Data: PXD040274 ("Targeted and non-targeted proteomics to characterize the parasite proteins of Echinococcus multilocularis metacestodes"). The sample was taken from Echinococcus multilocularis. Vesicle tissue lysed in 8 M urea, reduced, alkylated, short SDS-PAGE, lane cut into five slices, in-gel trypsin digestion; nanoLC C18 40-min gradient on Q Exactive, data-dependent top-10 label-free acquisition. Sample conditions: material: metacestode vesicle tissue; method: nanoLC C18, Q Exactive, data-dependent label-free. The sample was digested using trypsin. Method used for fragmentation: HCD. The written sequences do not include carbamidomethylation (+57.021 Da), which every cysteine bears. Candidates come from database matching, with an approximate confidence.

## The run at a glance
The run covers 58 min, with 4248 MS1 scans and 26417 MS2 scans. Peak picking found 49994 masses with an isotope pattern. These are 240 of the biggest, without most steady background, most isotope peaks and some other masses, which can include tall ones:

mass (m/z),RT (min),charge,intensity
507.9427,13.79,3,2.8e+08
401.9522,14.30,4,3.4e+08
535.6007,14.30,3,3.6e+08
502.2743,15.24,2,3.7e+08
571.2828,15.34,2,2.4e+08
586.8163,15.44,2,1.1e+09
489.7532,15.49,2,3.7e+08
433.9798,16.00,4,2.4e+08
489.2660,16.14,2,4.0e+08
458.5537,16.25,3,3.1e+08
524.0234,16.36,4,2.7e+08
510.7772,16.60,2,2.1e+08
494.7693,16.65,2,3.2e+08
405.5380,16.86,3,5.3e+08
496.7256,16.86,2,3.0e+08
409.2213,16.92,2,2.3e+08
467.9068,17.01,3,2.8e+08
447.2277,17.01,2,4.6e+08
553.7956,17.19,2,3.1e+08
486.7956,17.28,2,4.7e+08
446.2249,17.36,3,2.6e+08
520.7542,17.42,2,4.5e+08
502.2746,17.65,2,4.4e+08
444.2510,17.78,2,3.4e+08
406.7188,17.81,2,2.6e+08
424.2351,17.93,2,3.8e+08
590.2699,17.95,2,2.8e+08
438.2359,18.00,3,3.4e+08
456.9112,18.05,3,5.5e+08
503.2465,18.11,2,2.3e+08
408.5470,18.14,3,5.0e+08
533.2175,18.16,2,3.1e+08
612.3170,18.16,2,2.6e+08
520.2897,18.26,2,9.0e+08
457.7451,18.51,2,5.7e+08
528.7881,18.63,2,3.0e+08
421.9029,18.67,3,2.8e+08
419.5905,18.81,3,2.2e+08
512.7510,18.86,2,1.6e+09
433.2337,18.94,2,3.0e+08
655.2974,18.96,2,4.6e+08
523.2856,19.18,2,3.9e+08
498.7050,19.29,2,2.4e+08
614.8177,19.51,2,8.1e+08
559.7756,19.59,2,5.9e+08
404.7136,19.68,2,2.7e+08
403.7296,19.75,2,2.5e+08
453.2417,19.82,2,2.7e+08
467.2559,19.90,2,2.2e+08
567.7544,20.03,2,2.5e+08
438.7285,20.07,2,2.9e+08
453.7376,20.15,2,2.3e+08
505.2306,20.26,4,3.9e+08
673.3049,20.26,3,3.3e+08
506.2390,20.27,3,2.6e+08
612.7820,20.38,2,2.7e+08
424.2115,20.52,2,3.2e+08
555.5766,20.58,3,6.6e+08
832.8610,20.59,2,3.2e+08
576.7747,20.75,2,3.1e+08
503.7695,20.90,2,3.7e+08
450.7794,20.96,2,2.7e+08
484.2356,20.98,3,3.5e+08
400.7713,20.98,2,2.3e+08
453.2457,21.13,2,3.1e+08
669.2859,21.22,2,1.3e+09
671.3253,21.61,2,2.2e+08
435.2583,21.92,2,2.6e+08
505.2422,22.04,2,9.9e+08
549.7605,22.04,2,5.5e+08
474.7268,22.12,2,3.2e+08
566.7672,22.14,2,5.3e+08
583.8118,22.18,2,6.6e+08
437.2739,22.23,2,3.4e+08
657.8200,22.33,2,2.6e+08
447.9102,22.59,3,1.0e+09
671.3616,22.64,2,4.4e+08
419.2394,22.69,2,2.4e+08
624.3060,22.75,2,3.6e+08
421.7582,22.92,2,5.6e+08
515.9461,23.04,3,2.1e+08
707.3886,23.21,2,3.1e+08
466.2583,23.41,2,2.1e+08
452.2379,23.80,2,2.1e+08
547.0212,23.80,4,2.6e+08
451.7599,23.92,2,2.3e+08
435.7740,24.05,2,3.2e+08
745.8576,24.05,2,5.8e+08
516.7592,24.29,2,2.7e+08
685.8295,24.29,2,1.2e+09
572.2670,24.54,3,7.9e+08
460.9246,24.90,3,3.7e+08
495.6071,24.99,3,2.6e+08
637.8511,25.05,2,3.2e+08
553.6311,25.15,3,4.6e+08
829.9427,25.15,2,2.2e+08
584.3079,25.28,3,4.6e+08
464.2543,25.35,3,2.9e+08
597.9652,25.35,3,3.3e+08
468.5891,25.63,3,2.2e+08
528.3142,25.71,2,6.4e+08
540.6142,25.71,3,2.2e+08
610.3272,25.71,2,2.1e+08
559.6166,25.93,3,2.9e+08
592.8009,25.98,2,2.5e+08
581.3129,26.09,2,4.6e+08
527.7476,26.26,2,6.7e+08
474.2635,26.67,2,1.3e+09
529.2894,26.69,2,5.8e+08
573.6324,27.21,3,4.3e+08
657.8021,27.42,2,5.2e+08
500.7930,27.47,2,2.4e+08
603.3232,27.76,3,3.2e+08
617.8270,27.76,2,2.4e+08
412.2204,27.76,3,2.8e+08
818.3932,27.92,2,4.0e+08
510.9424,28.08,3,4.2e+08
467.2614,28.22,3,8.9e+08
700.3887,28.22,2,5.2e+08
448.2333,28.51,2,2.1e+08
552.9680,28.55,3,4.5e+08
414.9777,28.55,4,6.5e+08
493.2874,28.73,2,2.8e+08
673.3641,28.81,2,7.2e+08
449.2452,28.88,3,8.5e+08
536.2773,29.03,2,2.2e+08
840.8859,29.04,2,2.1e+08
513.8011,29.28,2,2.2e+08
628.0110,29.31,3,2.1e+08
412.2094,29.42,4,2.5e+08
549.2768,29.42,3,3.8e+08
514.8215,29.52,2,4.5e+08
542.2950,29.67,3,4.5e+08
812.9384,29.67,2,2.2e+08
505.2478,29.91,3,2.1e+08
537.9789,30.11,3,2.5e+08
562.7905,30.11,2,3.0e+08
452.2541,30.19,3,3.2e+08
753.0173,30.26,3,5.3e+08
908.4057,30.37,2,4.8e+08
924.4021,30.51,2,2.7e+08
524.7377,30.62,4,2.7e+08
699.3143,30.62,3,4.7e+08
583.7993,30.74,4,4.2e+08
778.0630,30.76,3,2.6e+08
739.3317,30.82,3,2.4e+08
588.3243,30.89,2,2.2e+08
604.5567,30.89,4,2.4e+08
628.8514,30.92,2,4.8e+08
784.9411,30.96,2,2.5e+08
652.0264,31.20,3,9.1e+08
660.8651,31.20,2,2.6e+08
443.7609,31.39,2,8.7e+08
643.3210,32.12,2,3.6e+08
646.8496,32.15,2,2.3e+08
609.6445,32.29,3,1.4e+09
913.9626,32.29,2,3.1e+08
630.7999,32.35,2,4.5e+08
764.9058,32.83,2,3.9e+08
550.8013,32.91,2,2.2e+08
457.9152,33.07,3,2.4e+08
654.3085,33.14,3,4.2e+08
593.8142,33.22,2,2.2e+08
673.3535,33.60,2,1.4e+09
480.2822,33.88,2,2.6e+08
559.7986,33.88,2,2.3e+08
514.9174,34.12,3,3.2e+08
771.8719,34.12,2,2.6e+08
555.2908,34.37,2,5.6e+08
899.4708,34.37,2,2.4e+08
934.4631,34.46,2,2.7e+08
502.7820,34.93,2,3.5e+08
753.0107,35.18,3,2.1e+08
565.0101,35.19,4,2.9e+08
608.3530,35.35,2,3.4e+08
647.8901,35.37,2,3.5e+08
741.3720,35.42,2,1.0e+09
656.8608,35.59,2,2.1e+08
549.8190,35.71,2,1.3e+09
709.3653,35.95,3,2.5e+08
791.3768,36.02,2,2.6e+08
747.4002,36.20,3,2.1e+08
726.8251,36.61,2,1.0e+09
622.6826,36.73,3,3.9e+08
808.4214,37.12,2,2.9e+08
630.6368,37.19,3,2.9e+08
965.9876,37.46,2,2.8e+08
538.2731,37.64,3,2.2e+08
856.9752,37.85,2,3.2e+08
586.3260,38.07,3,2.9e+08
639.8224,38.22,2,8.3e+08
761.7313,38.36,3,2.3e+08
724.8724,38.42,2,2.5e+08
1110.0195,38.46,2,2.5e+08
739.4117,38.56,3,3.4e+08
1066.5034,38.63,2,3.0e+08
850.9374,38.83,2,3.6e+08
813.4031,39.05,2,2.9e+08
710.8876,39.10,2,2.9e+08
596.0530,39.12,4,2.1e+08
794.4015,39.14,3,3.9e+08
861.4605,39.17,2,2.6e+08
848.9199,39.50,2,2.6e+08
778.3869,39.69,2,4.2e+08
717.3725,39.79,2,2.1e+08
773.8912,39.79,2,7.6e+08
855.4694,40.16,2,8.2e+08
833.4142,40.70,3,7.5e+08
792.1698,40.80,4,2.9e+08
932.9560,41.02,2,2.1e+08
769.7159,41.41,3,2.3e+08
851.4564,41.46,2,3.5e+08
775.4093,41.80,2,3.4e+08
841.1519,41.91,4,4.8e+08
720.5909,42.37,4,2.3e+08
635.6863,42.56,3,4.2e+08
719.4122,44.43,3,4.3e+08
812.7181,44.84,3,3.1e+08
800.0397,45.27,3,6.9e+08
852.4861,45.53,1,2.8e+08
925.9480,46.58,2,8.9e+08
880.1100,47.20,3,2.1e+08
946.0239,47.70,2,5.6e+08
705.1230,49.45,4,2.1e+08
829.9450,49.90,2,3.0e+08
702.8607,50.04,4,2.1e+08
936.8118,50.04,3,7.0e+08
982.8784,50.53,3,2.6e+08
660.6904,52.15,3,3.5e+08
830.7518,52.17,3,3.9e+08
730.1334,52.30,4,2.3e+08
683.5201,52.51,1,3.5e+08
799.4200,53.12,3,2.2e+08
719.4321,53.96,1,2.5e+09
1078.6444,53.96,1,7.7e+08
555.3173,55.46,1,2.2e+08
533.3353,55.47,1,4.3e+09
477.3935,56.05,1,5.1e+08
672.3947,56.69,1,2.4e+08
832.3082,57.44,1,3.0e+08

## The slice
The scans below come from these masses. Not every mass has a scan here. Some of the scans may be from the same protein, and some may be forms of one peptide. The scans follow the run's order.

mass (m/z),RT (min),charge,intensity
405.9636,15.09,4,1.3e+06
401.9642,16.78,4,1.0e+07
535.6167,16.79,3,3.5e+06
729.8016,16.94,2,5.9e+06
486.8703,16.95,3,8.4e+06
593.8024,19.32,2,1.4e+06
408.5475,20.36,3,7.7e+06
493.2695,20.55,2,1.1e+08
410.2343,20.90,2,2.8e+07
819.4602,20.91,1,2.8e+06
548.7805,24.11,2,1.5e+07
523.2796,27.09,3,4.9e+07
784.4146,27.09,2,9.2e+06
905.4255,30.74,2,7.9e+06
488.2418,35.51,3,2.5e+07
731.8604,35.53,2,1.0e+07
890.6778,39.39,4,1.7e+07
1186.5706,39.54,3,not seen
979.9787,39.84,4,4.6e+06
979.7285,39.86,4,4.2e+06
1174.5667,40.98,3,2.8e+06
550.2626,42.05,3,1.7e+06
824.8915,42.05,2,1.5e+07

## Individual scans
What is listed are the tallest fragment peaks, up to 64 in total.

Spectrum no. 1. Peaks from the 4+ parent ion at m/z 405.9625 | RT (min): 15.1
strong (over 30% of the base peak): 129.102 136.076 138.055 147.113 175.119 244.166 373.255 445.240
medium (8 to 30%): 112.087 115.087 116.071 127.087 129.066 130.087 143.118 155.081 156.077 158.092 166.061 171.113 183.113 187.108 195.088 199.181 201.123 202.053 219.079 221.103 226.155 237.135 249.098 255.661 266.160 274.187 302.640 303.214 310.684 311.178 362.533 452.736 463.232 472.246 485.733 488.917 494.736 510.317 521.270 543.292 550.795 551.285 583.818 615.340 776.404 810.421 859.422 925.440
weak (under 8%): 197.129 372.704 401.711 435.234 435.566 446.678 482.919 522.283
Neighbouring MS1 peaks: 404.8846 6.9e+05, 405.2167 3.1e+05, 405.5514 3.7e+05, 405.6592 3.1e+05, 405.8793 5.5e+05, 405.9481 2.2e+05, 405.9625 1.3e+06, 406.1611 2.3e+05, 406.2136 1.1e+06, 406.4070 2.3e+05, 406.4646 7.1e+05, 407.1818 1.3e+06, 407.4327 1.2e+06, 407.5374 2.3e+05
Best match: AM(+15.99)VHKLDGDQHVVR
Match confidence: 99%
From: Filamin (EmuJ_000859700, A0A068YFL8)
Assigned peaks: y(1) = 175.12; y(2) = 274.19; y(3) = 373.26; y(4) = 510.32; y(4)++ = 255.66; y(7) = 810.42; y(8) = 925.44; y(8)++ = 463.23; y(10)++ = 583.82; y(11)+++ = 435.23; b(2) = 219.08; y(1)-NH3 = 158.09; y(5)-NH3++ = 311.18; b(2)-CH4SO = 155.08; prec-NH3++++ = 401.71; imm R-NH3 = 112.09; y(11)+++ 13C = 435.57

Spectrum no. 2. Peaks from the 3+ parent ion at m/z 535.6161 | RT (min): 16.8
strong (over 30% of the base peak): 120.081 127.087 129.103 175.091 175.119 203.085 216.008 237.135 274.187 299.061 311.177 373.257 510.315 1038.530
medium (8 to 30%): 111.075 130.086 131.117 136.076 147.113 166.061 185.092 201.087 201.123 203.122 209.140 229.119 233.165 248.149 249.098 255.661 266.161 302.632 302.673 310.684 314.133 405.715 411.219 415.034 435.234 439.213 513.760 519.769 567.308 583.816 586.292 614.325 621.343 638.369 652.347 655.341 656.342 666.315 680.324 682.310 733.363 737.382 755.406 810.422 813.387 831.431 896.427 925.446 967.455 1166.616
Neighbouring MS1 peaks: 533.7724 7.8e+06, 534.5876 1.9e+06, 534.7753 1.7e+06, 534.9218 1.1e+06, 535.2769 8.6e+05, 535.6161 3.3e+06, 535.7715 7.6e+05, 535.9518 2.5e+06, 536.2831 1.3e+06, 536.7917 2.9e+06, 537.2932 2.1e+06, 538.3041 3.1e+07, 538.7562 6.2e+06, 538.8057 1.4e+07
Relative to scan 1, the neutral mass is about 15.99 Da lighter. The peaks in common include that scan's y(2), y(3), y(4), y(4)++, y(7), y(8), y(10)++ and y(11)+++. Moved by the same mass: that scan's b(2) to 203.09.
Best match: AMVHKLDGDQHVVR
Match confidence: 99%
From: Filamin (EmuJ_000859700, A0A068YFL8)
Assigned peaks: y(1) = 175.12; y(2) = 274.19; y(3) = 373.26; y(4) = 510.32; y(4)++ = 255.66; y(5) = 638.37; y(7) = 810.42; y(7)++ = 405.72; y(8) = 925.45; y(9) = 1038.53; y(9)++ = 519.77; y(10) = 1166.62; y(10)++ = 583.82; y(11)++ = 652.35; y(11)+++ = 435.23; b(2) = 203.09; b(4) = 439.21; b(5) = 567.31; y(5)-NH3 = 621.34; y(5)-NH3++ = 311.18; a(2) = 175.09; a(4) = 411.22; internal LD-CO = 201.12; internal VH-CO = 209.14; internal LD = 229.12; internal VH = 237.14; internal HK = 266.16

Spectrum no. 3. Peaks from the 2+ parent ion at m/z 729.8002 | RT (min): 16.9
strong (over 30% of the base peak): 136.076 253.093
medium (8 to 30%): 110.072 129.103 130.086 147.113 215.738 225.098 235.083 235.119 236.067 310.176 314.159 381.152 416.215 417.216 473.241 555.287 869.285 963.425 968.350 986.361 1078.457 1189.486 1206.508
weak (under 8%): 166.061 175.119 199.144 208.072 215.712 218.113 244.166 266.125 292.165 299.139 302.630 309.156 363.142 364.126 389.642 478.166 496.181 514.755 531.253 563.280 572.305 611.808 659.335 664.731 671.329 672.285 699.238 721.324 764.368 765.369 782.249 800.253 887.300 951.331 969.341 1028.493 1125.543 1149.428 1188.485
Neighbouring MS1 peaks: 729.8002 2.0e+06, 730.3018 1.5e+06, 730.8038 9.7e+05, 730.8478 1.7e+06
Best match: DHQDGSCSVYYK
Match confidence: 99%
From: Filamin (EmuJ_000859700, A0A068YFL8)
Assigned peaks: y(1) = 147.11; y(2) = 310.18; y(3) = 473.24; y(4) = 572.31; y(5) = 659.34; y(8) = 963.43; y(9) = 1078.46; y(10) = 1206.51; y(11)++ = 672.29; b(2) = 253.09; b(3) = 381.15; b(4) = 496.18; b(7) = 800.25; b(8) = 887.30; b(9) = 986.36; b(10) = 1149.43; y(1)-H2O = 129.10; y(1)-NH3 = 130.09; y(2)-H2O = 292.17; y(4)-NH3 = 555.29; y(10)-H2O = 1188.49; y(10)-NH3 = 1189.49; b(2)-H2O = 235.08; b(3)-H2O = 363.14; b(3)-NH3 = 364.13; b(4)-H2O = 478.17; b(7)-H2O = 782.25; b(8)-H2O = 869.29; b(9)-H2O = 968.35; b(9)-NH3 = 969.34; a(2) = 225.10; internal HQ = 266.13; imm H = 110.07; imm Y = 136.08

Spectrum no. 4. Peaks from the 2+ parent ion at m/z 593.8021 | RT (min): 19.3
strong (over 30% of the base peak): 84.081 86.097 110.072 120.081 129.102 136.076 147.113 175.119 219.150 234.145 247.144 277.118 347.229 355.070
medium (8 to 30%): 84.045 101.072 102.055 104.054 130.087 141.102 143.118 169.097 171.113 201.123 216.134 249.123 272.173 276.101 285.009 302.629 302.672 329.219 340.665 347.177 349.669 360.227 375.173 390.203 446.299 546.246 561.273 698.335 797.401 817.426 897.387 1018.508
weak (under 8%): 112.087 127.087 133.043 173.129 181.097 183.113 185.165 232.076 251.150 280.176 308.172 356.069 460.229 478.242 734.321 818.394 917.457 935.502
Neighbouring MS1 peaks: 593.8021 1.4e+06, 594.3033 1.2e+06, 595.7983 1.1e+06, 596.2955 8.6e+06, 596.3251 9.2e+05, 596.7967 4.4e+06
Best match: FEIVHTGNNR
Match confidence: 99%
From: Filamin (EmuJ_000859700, A0A068YFL8)
Assigned peaks: y(1) = 175.12; y(4) = 460.23; y(5) = 561.27; y(6) = 698.34; y(6)++ = 349.67; y(7) = 797.40; b(2) = 277.12; b(3) = 390.20; y(6)-H2O++ = 340.67; a(2) = 249.12; imm E-H2O = 84.05; imm L/I = 86.10; imm E = 102.06; imm H = 110.07; imm R-NH3 = 112.09; imm F = 120.08

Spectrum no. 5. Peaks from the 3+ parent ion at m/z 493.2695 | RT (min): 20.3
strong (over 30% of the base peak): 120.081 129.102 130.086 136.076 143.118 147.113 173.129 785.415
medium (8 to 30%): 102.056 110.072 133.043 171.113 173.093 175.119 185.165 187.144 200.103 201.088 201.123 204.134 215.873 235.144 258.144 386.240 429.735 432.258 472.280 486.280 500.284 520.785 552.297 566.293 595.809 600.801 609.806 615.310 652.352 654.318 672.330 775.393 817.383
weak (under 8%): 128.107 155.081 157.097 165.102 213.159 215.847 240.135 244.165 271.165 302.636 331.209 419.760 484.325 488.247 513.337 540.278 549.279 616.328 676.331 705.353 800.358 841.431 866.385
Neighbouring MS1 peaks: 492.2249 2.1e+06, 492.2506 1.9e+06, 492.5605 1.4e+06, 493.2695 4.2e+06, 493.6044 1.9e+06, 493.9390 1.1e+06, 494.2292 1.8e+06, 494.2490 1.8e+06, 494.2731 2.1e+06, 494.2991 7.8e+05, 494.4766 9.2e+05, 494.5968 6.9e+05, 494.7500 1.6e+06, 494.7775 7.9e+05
Best match: VRRPGEYICSIK
Match confidence: 90%
From: Filamin (EmuJ_000859700, A0A068YFL8)
Assigned peaks: y(1) = 147.11; b(7)++ = 429.74; b(8)++ = 486.28; b(9)++ = 566.29; b(10)++ = 609.81; y(1)-H2O = 129.10; y(1)-NH3 = 130.09; b(2)-NH3++ = 120.08; b(7)-NH3 = 841.43; b(10)-H2O++ = 600.80; imm E = 102.06; imm C(cam) = 133.04; imm Y = 136.08
Further peaks fit a co-eluting peptide: SIGIDNPAAK, charge 2, m/z 493.27; its peaks: b(2) = 201.12; b(3) = 258.14; y(4) = 386.24; y(5) = 500.28; y(6) = 615.31; y(8) = 785.42

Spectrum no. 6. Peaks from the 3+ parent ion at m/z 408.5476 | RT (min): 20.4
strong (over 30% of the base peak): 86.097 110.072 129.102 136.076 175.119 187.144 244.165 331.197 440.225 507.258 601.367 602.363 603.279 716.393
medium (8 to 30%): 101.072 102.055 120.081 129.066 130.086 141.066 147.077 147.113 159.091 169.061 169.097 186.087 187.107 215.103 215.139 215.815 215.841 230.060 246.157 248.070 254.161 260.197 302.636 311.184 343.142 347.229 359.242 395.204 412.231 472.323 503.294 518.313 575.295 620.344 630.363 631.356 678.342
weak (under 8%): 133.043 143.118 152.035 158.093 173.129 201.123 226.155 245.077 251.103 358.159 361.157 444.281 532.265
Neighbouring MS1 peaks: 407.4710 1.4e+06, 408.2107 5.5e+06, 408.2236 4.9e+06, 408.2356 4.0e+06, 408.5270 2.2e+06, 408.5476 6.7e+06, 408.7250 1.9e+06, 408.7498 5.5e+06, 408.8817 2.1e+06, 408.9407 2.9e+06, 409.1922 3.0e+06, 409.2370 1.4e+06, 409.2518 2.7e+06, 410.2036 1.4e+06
Best match: RPGEYICSIK via the M+1 peak
Match confidence: 99%
From: Filamin (EmuJ_000859700, A0A068YFL8)
Assigned peaks: y(1) = 147.11; y(2) = 260.20; y(3) = 347.23; y(4) = 507.26; y(5) = 620.34; b(2) = 254.16; b(3) = 311.18; b(4) = 440.23; y(1)-H2O = 129.10; y(1)-NH3 = 130.09; a(4) = 412.23; internal ICS-H2O = 343.14; internal ICS = 361.16; imm L/I = 86.10; imm E = 102.06; imm C(cam) = 133.04; imm Y = 136.08

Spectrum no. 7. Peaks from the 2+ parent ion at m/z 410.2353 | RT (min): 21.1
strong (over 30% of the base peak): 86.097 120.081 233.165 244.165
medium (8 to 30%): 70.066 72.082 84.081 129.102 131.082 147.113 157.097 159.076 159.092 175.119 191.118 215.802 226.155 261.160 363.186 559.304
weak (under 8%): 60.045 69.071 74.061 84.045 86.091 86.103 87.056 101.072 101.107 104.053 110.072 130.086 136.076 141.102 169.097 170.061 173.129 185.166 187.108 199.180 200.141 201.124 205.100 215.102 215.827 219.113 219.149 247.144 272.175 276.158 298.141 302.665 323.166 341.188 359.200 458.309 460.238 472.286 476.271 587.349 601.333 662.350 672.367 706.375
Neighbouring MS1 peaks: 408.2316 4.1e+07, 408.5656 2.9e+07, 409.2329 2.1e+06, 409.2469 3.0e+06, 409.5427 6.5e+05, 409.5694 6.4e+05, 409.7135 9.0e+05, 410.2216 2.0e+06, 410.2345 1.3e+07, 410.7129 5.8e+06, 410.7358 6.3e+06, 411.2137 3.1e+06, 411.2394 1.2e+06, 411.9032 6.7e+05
Best match: IFVTDPK
Match confidence: 99%
From: Filamin (EmuJ_000859700, A0A068YFL8)
Assigned peaks: y(1) = 147.11; y(2) = 244.17; y(4) = 460.24; y(5) = 559.30; y(6) = 706.38; b(2) = 261.16; y(1)-H2O = 129.10; y(1)-NH3 = 130.09; y(2)-H2O = 226.16; a(2) = 233.17; internal VT-CO = 173.13; internal VT = 201.12; internal FV-CO = 219.15; internal FV = 247.14; imm P = 70.07; imm V = 72.08; imm T = 74.06; imm K-NH3 = 84.08; imm L/I = 86.10; imm K = 101.11; imm F = 120.08

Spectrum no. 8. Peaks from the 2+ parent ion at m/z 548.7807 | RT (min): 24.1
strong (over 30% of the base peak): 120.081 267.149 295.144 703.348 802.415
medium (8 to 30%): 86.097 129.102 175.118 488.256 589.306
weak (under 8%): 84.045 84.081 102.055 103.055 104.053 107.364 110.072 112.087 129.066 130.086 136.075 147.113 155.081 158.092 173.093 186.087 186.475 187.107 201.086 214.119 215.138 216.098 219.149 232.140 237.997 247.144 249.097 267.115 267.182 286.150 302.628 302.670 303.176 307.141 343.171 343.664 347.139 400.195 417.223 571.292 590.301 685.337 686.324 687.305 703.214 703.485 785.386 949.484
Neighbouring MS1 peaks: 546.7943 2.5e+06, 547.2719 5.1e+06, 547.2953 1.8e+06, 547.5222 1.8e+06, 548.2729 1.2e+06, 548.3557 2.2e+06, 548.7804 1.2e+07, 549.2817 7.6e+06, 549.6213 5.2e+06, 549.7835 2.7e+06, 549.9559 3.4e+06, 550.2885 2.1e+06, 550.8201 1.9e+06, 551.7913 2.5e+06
Best match: FFVNTANAGR
Match confidence: 99%
From: Filamin (EmuJ_000859700, A0A068YFL8)
Assigned peaks: y(1) = 175.12; y(2) = 232.14; y(3) = 303.18; y(4) = 417.22; y(5) = 488.26; y(6) = 589.31; y(7) = 703.35; y(8) = 802.42; y(9) = 949.48; b(2) = 295.14; y(1)-NH3 = 158.09; y(3)-NH3 = 286.15; y(4)-NH3 = 400.20; y(6)-H2O = 571.29; y(7)-H2O = 685.34; y(7)-NH3 = 686.32; y(7)-H2O++ = 343.17; y(7)-NH3++ = 343.66; y(8)-NH3 = 785.39; a(2) = 267.15; internal AG = 129.07; internal TA-H2O = 155.08; internal TA = 173.09; internal AN = 186.09; internal VN = 214.12; internal NT = 216.10; internal FV-CO = 219.15; internal FV = 247.14; imm R-NH3 = 112.09; imm F = 120.08

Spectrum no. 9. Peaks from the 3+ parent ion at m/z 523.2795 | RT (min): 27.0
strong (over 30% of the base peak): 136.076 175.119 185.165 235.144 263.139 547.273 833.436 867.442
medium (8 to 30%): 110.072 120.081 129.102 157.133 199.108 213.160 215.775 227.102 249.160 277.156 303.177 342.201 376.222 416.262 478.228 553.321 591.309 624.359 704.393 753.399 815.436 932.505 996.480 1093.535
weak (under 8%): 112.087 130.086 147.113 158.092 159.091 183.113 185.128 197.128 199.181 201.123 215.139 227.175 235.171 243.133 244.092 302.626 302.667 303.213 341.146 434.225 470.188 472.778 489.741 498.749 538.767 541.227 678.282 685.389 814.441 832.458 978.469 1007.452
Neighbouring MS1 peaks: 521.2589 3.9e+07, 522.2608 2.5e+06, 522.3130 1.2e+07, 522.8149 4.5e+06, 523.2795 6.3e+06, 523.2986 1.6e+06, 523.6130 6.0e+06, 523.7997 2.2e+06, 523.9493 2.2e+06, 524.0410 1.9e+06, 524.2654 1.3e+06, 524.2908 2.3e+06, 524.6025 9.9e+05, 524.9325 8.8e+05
Best match: VYLVPENEAHLGAR
Match confidence: 99%
From: Filamin (EmuJ_000859700, A0A068YFL8)
Assigned peaks: y(1) = 175.12; y(3) = 303.18; y(4) = 416.26; y(5) = 553.32; y(6) = 624.36; y(7) = 753.40; y(8) = 867.44; y(8)++ = 434.23; y(9) = 996.48; y(9)++ = 498.75; y(10) = 1093.54; y(10)++ = 547.27; b(2) = 263.14; b(3) = 376.22; b(7) = 815.44; y(1)-NH3 = 158.09; y(9)-H2O = 978.47; y(9)-H2O++ = 489.74; a(2) = 235.14; internal LV-CO = 185.17; internal VP = 197.13; internal PE-CO = 199.11; internal LV = 213.16; internal PE = 227.10; internal EN = 244.09; internal YL-CO = 249.16; internal YL = 277.16; internal PEN = 341.15; internal PENE = 470.19; internal PENEA = 541.23; internal PENEAH = 678.28; imm H = 110.07; imm R-NH3 = 112.09; imm Y = 136.08

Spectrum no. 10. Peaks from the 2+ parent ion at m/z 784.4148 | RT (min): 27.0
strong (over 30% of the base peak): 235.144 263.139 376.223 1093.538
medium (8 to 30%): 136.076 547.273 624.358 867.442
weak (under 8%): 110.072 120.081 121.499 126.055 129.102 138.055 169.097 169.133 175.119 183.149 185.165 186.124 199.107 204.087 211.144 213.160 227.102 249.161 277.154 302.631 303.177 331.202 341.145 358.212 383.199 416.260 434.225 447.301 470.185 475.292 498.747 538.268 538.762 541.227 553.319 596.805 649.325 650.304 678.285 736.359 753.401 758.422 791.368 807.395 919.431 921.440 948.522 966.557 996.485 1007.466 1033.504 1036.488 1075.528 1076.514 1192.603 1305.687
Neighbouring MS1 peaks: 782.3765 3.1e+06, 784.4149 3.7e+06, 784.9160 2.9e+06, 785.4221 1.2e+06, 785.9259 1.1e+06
Same neutral mass as scan 9, in a different charge state and at about the same time. Shared peaks include scan 9's y(6), y(7), y(8), y(8)++, y(9), y(9)++, y(10) and y(10)++.
Best match: VYLVPENEAHLGAR
Match confidence: 99%
From: Filamin (EmuJ_000859700, A0A068YFL8)
Assigned peaks: y(1) = 175.12; y(3) = 303.18; y(4) = 416.26; y(5) = 553.32; y(6) = 624.36; y(7) = 753.40; y(8) = 867.44; y(8)++ = 434.23; y(9) = 996.49; y(9)++ = 498.75; y(10) = 1093.54; y(10)++ = 547.27; y(11) = 1192.60; y(11)++ = 596.81; y(12) = 1305.69; b(2) = 263.14; b(3) = 376.22; b(4) = 475.29; y(10)-H2O = 1075.53; y(10)-NH3 = 1076.51; y(10)-H2O++ = 538.27; y(10)-NH3++ = 538.76; b(3)-H2O = 358.21; a(2) = 235.14; internal LV-CO = 185.17; internal PE-CO = 199.11; internal LV = 213.16; internal PE = 227.10; internal YL-CO = 249.16; internal YL = 277.15; internal PEN = 341.15; internal PENE = 470.19; internal PENEA = 541.23; internal PENEAH = 678.29; imm H = 110.07; imm Y = 136.08

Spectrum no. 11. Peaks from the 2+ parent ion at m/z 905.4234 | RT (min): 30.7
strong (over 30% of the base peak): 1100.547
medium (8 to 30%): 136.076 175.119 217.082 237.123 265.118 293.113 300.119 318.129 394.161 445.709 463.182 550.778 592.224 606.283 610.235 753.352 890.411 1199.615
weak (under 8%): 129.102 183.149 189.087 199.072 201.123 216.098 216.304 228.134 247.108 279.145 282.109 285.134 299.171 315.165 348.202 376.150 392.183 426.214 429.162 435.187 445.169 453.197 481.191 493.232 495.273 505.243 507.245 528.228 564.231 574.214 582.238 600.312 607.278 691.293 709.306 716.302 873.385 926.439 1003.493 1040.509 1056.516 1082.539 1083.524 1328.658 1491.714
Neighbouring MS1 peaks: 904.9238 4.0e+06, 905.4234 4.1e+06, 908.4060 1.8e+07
Best match: SETYEVPIHFTTNDR via the M+1 peak
Match confidence: 99%
From: Filamin (EmuJ_000859700, A0A068YFL8)
Assigned peaks: y(1) = 175.12; y(5) = 606.28; y(6) = 753.35; y(7) = 890.41; y(7)++ = 445.71; y(8) = 1003.49; y(9) = 1100.55; y(9)++ = 550.78; y(10) = 1199.62; y(10)++ = 600.31; y(11) = 1328.66; y(12) = 1491.71; b(2) = 217.08; b(3) = 318.13; b(4) = 481.19; b(5) = 610.24; b(6) = 709.31; y(7)-NH3 = 873.39; y(9)-H2O = 1082.54; y(9)-NH3 = 1083.52; b(2)-H2O = 199.07; b(3)-H2O = 300.12; b(4)-H2O = 463.18; b(5)-H2O = 592.22; b(6)-H2O = 691.29; a(2) = 189.09; a(4) = 453.20; a(5) = 582.24; internal TN = 216.10; internal TY-CO = 237.12; internal TY-H2O = 247.11; internal TY = 265.12; internal HF = 285.13; internal YE = 293.11; internal PIH = 348.20; internal ETY-H2O = 376.15; internal YEV = 392.18; internal ETY = 394.16; internal TYEV = 493.23; internal PIHF = 495.27; imm Y = 136.08

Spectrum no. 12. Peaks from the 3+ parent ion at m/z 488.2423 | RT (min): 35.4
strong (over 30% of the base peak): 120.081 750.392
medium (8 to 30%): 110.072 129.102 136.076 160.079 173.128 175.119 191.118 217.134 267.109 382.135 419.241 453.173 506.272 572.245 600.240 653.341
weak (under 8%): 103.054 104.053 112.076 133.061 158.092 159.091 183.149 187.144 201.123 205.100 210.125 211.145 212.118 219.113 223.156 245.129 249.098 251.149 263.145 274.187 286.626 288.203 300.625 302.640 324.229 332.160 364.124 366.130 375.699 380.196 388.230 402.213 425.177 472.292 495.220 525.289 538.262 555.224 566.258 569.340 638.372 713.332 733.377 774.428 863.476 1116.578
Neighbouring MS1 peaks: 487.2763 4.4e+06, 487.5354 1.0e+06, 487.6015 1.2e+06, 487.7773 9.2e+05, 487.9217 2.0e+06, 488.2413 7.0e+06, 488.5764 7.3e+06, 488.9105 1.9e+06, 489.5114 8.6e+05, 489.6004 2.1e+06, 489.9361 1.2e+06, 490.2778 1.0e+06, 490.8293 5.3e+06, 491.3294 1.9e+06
Best match: FADEHIPFSPFR
Match confidence: 99%
From: Filamin (EmuJ_000859700, A0A068YFL8)
Assigned peaks: y(1) = 175.12; y(3) = 419.24; y(3)++ = 210.13; y(4) = 506.27; y(5) = 653.34; y(6) = 750.39; y(6)++ = 375.70; y(7) = 863.48; b(2) = 219.11; b(5) = 600.24; b(5)++ = 300.63; b(6) = 713.33; y(1)-NH3 = 158.09; y(3)-NH3 = 402.21; y(4)-NH3++ = 245.13; a(2) = 191.12; a(5) = 572.25; internal IP-CO = 183.15; internal IP = 211.15; internal HI-CO = 223.16; internal EH-H2O = 249.10; internal HI = 251.15; internal EH = 267.11; internal PFS = 332.16; internal DEH-H2O = 364.12; internal EHI = 380.20; internal DEH = 382.14; internal ADEH = 453.17; internal DEHI = 495.22; imm H = 110.07; imm F = 120.08

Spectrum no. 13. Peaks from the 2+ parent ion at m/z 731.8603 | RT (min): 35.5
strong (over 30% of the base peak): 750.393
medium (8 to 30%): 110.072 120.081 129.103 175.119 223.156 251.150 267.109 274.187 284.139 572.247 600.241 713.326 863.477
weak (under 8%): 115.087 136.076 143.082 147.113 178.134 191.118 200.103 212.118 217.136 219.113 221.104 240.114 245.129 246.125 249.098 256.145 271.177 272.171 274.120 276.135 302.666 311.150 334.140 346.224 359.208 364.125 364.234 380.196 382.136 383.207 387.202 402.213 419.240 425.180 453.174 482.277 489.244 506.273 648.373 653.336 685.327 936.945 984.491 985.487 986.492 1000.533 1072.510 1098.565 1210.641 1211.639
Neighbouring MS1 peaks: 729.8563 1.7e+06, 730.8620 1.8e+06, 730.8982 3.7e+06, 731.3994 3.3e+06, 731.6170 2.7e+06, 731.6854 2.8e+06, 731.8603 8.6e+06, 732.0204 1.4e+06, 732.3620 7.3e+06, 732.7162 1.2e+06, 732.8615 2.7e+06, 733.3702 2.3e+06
Same neutral mass as scan 12, at another charge and at about the same time. The peaks in common include scan 12's b(5), b(6), y(1), y(3), y(4), y(5), y(6) and y(7).
Best match: FADEHIPFSPFR
Match confidence: 99%
From: Filamin (EmuJ_000859700, A0A068YFL8)
Assigned peaks: y(1) = 175.12; y(3) = 419.24; y(4) = 506.27; y(5) = 653.34; y(6) = 750.39; y(7) = 863.48; y(8) = 1000.53; b(2) = 219.11; b(3) = 334.14; b(5) = 600.24; b(6) = 713.33; y(3)-NH3 = 402.21; y(4)-NH3 = 489.24; a(2) = 191.12; a(5) = 572.25; a(6) = 685.33; internal PF-CO = 217.14; internal HI-CO = 223.16; internal PF = 245.13; internal EH-H2O = 249.10; internal HI = 251.15; internal EH = 267.11; internal DEH-H2O = 364.13; internal EHI = 380.20; internal DEH = 382.14; internal ADEH = 453.17; imm H = 110.07; imm F = 120.08

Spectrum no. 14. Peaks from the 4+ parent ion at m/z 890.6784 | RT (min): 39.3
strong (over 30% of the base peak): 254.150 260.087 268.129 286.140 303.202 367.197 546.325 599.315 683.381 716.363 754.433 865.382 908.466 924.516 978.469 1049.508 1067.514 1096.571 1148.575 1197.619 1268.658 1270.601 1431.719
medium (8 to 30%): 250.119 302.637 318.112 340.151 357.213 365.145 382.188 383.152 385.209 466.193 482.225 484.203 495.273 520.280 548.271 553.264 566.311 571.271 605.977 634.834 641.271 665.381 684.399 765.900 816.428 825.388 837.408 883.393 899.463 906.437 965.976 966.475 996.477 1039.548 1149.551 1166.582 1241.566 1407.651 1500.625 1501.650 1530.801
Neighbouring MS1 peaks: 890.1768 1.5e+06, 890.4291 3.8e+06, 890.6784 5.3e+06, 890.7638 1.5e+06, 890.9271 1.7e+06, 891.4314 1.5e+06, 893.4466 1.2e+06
Best match: EIDGSPFHIAVGDSMADPSTVYATGDGLAHGSVGVK via the M+2 peak
Match confidence: 99%
From: Filamin (EmuJ_000859700, A0A068YFL8)
Assigned peaks: y(3) = 303.20; y(6) = 546.33; y(7) = 683.38; y(10) = 924.52; y(11) = 1039.55; y(11)++ = 520.28; y(12) = 1096.57; y(13) = 1197.62; y(13)++ = 599.32; y(14) = 1268.66; y(14)++ = 634.83; y(15) = 1431.72; y(15)++ = 716.36; y(16) = 1530.80; y(16)++ = 765.90; y(17)++ = 816.43; y(19)++ = 908.47; y(19)+++ = 605.98; y(20)++ = 965.98; b(8) = 883.39; b(9) = 996.48; b(10) = 1067.51; b(11) = 1166.58; y(19)-H2O++ = 899.46; b(3)-H2O = 340.15; b(5)-H2O = 484.20; b(8)-H2O = 865.38; b(9)-H2O = 978.47; b(10)-H2O = 1049.51; b(11)-H2O = 1148.58; b(14)-H2O = 1407.65; internal DGS = 260.09; internal IDG = 286.14; internal MAD = 318.11; internal PFH = 382.19; internal PSTV = 385.21; internal PFHI = 495.27; internal PSTVY = 548.27; internal PFHIA = 566.31; y(20)++ 13C = 966.48

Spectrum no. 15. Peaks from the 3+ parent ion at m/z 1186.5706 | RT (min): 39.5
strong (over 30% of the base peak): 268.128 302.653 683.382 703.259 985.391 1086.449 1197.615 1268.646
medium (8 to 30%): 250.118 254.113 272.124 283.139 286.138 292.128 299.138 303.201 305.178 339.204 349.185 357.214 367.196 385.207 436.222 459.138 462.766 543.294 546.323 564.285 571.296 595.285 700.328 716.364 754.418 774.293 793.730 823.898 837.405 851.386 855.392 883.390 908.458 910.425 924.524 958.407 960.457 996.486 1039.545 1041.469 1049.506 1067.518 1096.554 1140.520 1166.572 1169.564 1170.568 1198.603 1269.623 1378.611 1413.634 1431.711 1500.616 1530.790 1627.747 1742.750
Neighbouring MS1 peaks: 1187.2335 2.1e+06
Best match: EIDGSPFHIAVGDSMADPSTVYATGDGLAHGSVGVK
Match confidence: 90%
From: Filamin (EmuJ_000859700, A0A068YFL8)
Assigned peaks: y(3) = 303.20; y(6) = 546.32; y(7) = 683.38; y(8) = 754.42; y(10) = 924.52; y(10)++ = 462.77; y(11) = 1039.55; y(12) = 1096.55; y(13) = 1197.62; y(14) = 1268.65; y(15) = 1431.71; y(15)++ = 716.36; y(16) = 1530.79; y(19)++ = 908.46; b(8) = 883.39; b(9) = 996.49; b(10) = 1067.52; b(11) = 1166.57; b(16) = 1627.75; b(17) = 1742.75; b(10)-H2O = 1049.51; a(8) = 855.39; internal VGD = 272.12; internal IDG = 286.14; internal PSTV = 385.21

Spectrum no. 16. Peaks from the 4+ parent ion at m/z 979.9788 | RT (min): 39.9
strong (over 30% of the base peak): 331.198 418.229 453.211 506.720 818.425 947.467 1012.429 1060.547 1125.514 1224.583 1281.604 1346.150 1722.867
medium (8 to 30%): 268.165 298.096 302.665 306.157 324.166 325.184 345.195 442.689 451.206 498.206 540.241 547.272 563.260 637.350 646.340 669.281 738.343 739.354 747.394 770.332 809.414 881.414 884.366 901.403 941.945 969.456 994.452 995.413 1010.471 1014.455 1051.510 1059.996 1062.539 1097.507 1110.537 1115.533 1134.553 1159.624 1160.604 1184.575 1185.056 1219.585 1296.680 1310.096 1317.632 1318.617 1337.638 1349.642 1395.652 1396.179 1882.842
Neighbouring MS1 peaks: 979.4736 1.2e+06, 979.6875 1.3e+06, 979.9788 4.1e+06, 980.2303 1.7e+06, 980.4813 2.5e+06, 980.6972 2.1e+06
Best match: VSHESETNQLVGPVAFTVHCPDVDHVLEATVESPSK via the M+2 peak
Match confidence: 99%
From: Filamin (EmuJ_000859700, A0A068YFL8)
Assigned peaks: y(3) = 331.20; y(4) = 418.23; y(5) = 547.27; y(6) = 646.34; y(7) = 747.39; y(8) = 818.43; y(9) = 947.47; y(10) = 1060.55; y(11) = 1159.62; y(12) = 1296.68; y(16) = 1722.87; y(17)++ = 941.95; y(18)++ = 1010.47; y(19)++ = 1060.00; y(20)++ = 1110.54; y(22)++ = 1219.59; y(24)++ = 1317.63; y(25)++ = 1346.15; b(3) = 324.17; b(4) = 453.21; b(5) = 540.24; b(6) = 669.28; b(7) = 770.33; b(8) = 884.37; b(8)++ = 442.69; b(9) = 1012.43; b(9)++ = 506.72; b(10) = 1125.51; b(10)++ = 563.26; b(11) = 1224.58; b(12) = 1281.60; b(14)++ = 739.35; b(24)++ = 1310.10; y(19)-NH3++ = 1051.51; y(25)-NH3++ = 1337.64; b(3)-H2O = 306.16; b(9)-NH3 = 995.41; b(9)-NH3++ = 498.21; internal PVA = 268.17; internal HC = 298.10; internal GPVA = 325.18

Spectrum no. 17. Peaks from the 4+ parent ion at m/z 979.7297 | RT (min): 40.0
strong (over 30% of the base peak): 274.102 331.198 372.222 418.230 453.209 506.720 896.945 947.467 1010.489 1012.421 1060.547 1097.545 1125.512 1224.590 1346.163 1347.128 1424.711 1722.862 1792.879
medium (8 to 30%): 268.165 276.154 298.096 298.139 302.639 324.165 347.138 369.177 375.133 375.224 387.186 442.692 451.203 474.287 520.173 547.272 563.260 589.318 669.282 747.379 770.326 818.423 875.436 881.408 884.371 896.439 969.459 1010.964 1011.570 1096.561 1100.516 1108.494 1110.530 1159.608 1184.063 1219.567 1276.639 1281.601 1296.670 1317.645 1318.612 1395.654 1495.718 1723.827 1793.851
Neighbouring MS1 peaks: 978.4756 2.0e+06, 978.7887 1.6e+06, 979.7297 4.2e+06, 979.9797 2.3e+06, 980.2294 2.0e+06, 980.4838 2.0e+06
Best match: VSHESETNQLVGPVAFTVHCPDVDHVLEATVESPSK via the M+1 peak
Match confidence: 99%
From: Filamin (EmuJ_000859700, A0A068YFL8)
Assigned peaks: y(3) = 331.20; y(4) = 418.23; y(5) = 547.27; y(7) = 747.38; y(8) = 818.42; y(9) = 947.47; y(10) = 1060.55; y(11) = 1159.61; y(12) = 1296.67; y(16) = 1722.86; y(18)++ = 1010.49; y(20)++ = 1110.53; y(21)++ = 1184.06; y(22)++ = 1219.57; y(24)++ = 1317.65; y(25)++ = 1346.16; b(3) = 324.17; b(4) = 453.21; b(6) = 669.28; b(7) = 770.33; b(8) = 884.37; b(8)++ = 442.69; b(9) = 1012.42; b(9)++ = 506.72; b(10) = 1125.51; b(10)++ = 563.26; b(11) = 1224.59; b(12) = 1281.60; b(33)++ = 1792.88; b(10)-NH3 = 1108.49; internal PVA = 268.17; internal HC = 298.10

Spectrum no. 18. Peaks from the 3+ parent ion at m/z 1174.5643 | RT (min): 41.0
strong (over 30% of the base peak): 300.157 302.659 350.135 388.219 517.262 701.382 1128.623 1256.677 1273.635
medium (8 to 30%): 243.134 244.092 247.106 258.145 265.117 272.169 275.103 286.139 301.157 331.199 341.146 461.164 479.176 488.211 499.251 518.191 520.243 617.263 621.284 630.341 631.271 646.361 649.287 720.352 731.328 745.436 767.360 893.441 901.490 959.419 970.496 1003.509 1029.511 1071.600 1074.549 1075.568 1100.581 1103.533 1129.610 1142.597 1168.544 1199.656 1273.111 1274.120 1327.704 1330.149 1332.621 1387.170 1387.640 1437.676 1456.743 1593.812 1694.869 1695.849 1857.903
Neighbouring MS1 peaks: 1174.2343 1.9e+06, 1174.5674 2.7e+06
Best match: GLEYGEVNNPNEFSIYTHEAGAGGLSIAIEGPSK via the M+1 peak
Match confidence: 80%
Could also be: GLEYGEVN(+0.98)NPNEFSIYTHEAGAGGLSIAIEGPSK (15%)
From: Filamin (EmuJ_000859700, A0A068YFL8)
Assigned peaks (first sequence): y(3) = 331.20; y(4) = 388.22; y(5) = 517.26; y(6) = 630.34; y(7) = 701.38; y(9) = 901.49; y(11) = 1071.60; y(12) = 1128.62; y(13) = 1199.66; y(14) = 1256.68; y(15) = 1327.70; y(16) = 1456.74; y(17) = 1593.81; y(18) = 1694.87; y(19) = 1857.90; y(21)++ = 1029.51; y(25)++ = 1273.11; y(26)++ = 1330.15; y(27)++ = 1387.17; b(3) = 300.16; b(5) = 520.24; b(6) = 649.29; y(5)-H2O = 499.25; b(6)-H2O = 631.27; b(9)-NH3 = 959.42; b(28)-NH3++ = 1437.68; a(6) = 621.28; prec-NH3+++ = 1168.54; internal LE = 243.13; internal NE = 244.09; internal YT-H2O = 247.11; internal GLS = 258.15; internal YT = 265.12; internal GEV = 286.14; internal PNE = 341.15; internal EYG = 350.14; internal EYGE = 479.18; internal PNEF = 488.21

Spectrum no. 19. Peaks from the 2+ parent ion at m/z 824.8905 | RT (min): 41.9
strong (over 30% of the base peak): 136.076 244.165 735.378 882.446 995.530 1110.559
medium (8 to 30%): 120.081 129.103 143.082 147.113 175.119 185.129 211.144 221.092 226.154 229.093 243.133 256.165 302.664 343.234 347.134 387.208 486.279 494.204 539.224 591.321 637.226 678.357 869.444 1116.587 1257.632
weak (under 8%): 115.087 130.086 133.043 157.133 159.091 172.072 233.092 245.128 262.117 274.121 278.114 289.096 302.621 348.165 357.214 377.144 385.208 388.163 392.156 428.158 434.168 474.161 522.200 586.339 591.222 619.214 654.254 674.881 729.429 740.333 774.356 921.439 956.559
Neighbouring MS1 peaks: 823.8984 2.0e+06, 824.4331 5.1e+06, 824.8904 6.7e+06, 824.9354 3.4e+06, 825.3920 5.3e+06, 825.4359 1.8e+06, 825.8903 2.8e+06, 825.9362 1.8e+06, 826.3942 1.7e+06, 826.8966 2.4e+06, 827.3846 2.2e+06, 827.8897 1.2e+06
Best match: YGGNFDIFGSPFTAR
Match confidence: 99%
From: Filamin (EmuJ_000859700, A0A068YFL8)
Assigned peaks: y(1) = 175.12; y(5) = 591.32; y(6) = 678.36; y(7) = 735.38; y(8) = 882.45; y(9) = 995.53; y(10) = 1110.56; y(11) = 1257.63; b(2) = 221.09; b(3) = 278.11; b(4) = 392.16; b(5) = 539.22; b(6) = 654.25; b(5)-NH3 = 522.20; b(6)-NH3 = 637.23; internal GN = 172.07; internal GGN = 229.09; internal PF = 245.13; internal NF = 262.12; internal NFD = 377.14; internal GNFD = 434.17; imm F = 120.08; imm Y = 136.08
Further peaks fit a co-eluting peptide: AALEFCQVCLLVPK, charge 2, m/z 824.43; its peaks: b(2) = 143.08; y(1) = 147.11; y(2) = 244.17; b(3) = 256.17; y(3) = 343.23; b(4) = 385.21; y(6) = 729.43; y(8) = 956.56; y(9) = 1116.59

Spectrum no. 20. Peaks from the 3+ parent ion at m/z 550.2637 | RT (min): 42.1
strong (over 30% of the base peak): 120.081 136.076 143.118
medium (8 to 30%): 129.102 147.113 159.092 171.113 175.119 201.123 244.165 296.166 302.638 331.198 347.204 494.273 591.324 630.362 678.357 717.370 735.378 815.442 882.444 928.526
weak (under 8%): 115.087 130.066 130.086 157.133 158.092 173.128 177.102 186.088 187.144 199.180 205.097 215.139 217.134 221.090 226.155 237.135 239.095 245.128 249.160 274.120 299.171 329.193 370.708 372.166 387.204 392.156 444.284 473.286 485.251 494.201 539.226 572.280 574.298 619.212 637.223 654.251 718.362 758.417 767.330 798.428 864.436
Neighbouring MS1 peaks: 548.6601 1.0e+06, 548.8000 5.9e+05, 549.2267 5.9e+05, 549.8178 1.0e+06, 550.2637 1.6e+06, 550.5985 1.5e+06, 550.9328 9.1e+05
Same neutral mass as scan 19, at another charge and at about the same time. Shared peaks include scan 19's b(4), b(5), b(6), y(1), y(5), y(6), y(7) and y(8).
Best match: YGGNFDIFGSPFTAR
Match confidence: 99%
From: Filamin (EmuJ_000859700, A0A068YFL8)
Assigned peaks: y(1) = 175.12; y(3) = 347.20; y(4) = 494.27; y(5) = 591.32; y(5)++ = 296.17; y(6) = 678.36; y(7) = 735.38; y(8) = 882.44; b(2) = 221.09; b(4) = 392.16; b(5) = 539.23; b(6) = 654.25; b(7) = 767.33; y(1)-NH3 = 158.09; y(3)-H2O = 329.19; y(5)-NH3 = 574.30; y(7)-H2O = 717.37; y(8)-H2O = 864.44; b(6)-NH3 = 637.22; internal FG-CO = 177.10; internal FG = 205.10; internal PF-CO = 217.13; internal PF = 245.13; imm F = 120.08; imm Y = 136.08

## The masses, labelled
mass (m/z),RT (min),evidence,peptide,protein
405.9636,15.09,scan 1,AM(+15.99)VHKLDGDQHVVR,Filamin (A0A068YFL8)
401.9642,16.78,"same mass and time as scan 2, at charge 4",AMVHKLDGDQHVVR,Filamin (A0A068YFL8)
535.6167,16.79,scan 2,AMVHKLDGDQHVVR,Filamin (A0A068YFL8)
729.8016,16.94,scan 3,DHQDGSCSVYYK,Filamin (A0A068YFL8)
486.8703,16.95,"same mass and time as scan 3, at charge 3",DHQDGSCSVYYK,Filamin (A0A068YFL8)
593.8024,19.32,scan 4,FEIVHTGNNR,Filamin (A0A068YFL8)
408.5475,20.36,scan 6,RPGEYICSIK via the M+1 peak,Filamin (A0A068YFL8)
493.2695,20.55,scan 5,VRRPGEYICSIK,Filamin (A0A068YFL8)
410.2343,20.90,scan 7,IFVTDPK,Filamin (A0A068YFL8)
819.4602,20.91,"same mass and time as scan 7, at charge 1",IFVTDPK,Filamin (A0A068YFL8)
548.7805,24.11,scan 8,FFVNTANAGR,Filamin (A0A068YFL8)
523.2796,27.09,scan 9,VYLVPENEAHLGAR,Filamin (A0A068YFL8)
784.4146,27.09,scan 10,VYLVPENEAHLGAR,Filamin (A0A068YFL8)
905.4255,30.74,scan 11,SETYEVPIHFTTNDR via the M+1 peak,Filamin (A0A068YFL8)
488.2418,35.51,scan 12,FADEHIPFSPFR,Filamin (A0A068YFL8)
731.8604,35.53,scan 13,FADEHIPFSPFR,Filamin (A0A068YFL8)
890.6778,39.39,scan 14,EIDGSPFHIAVGDSMADPSTVYATGDGLAHGSVGVK via the M+2 peak,Filamin (A0A068YFL8)
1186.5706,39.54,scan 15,EIDGSPFHIAVGDSMADPSTVYATGDGLAHGSVGVK,Filamin (A0A068YFL8)
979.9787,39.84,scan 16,VSHESETNQLVGPVAFTVHCPDVDHVLEATVESPSK via the M+2 peak,Filamin (A0A068YFL8)
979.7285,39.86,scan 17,VSHESETNQLVGPVAFTVHCPDVDHVLEATVESPSK via the M+1 peak,Filamin (A0A068YFL8)
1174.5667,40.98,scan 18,GLEYGEVNNPNEFSIYTHEAGAGGLSIAIEGPSK via the M+1 peak (uncertain),Filamin (A0A068YFL8)
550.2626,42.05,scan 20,YGGNFDIFGSPFTAR,Filamin (A0A068YFL8)
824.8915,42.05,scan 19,YGGNFDIFGSPFTAR,Filamin (A0A068YFL8)

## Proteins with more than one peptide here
- Scans 1, 2, 3, 4, 5, 6, 7, 8, 9, 10, 11, 12, 13, 14, 15, 16, 17, 18, 19 and 20: 14 peptides of Filamin (EmuJ_000859700, A0A068YFL8). These scans cover residues 1859-1892, 1899-1941, 1946-1996, 2001-2014, 2027-2040, 2046-2081, 2084-2093, 2135-2149 and 2241-2250 of its 2346 residues.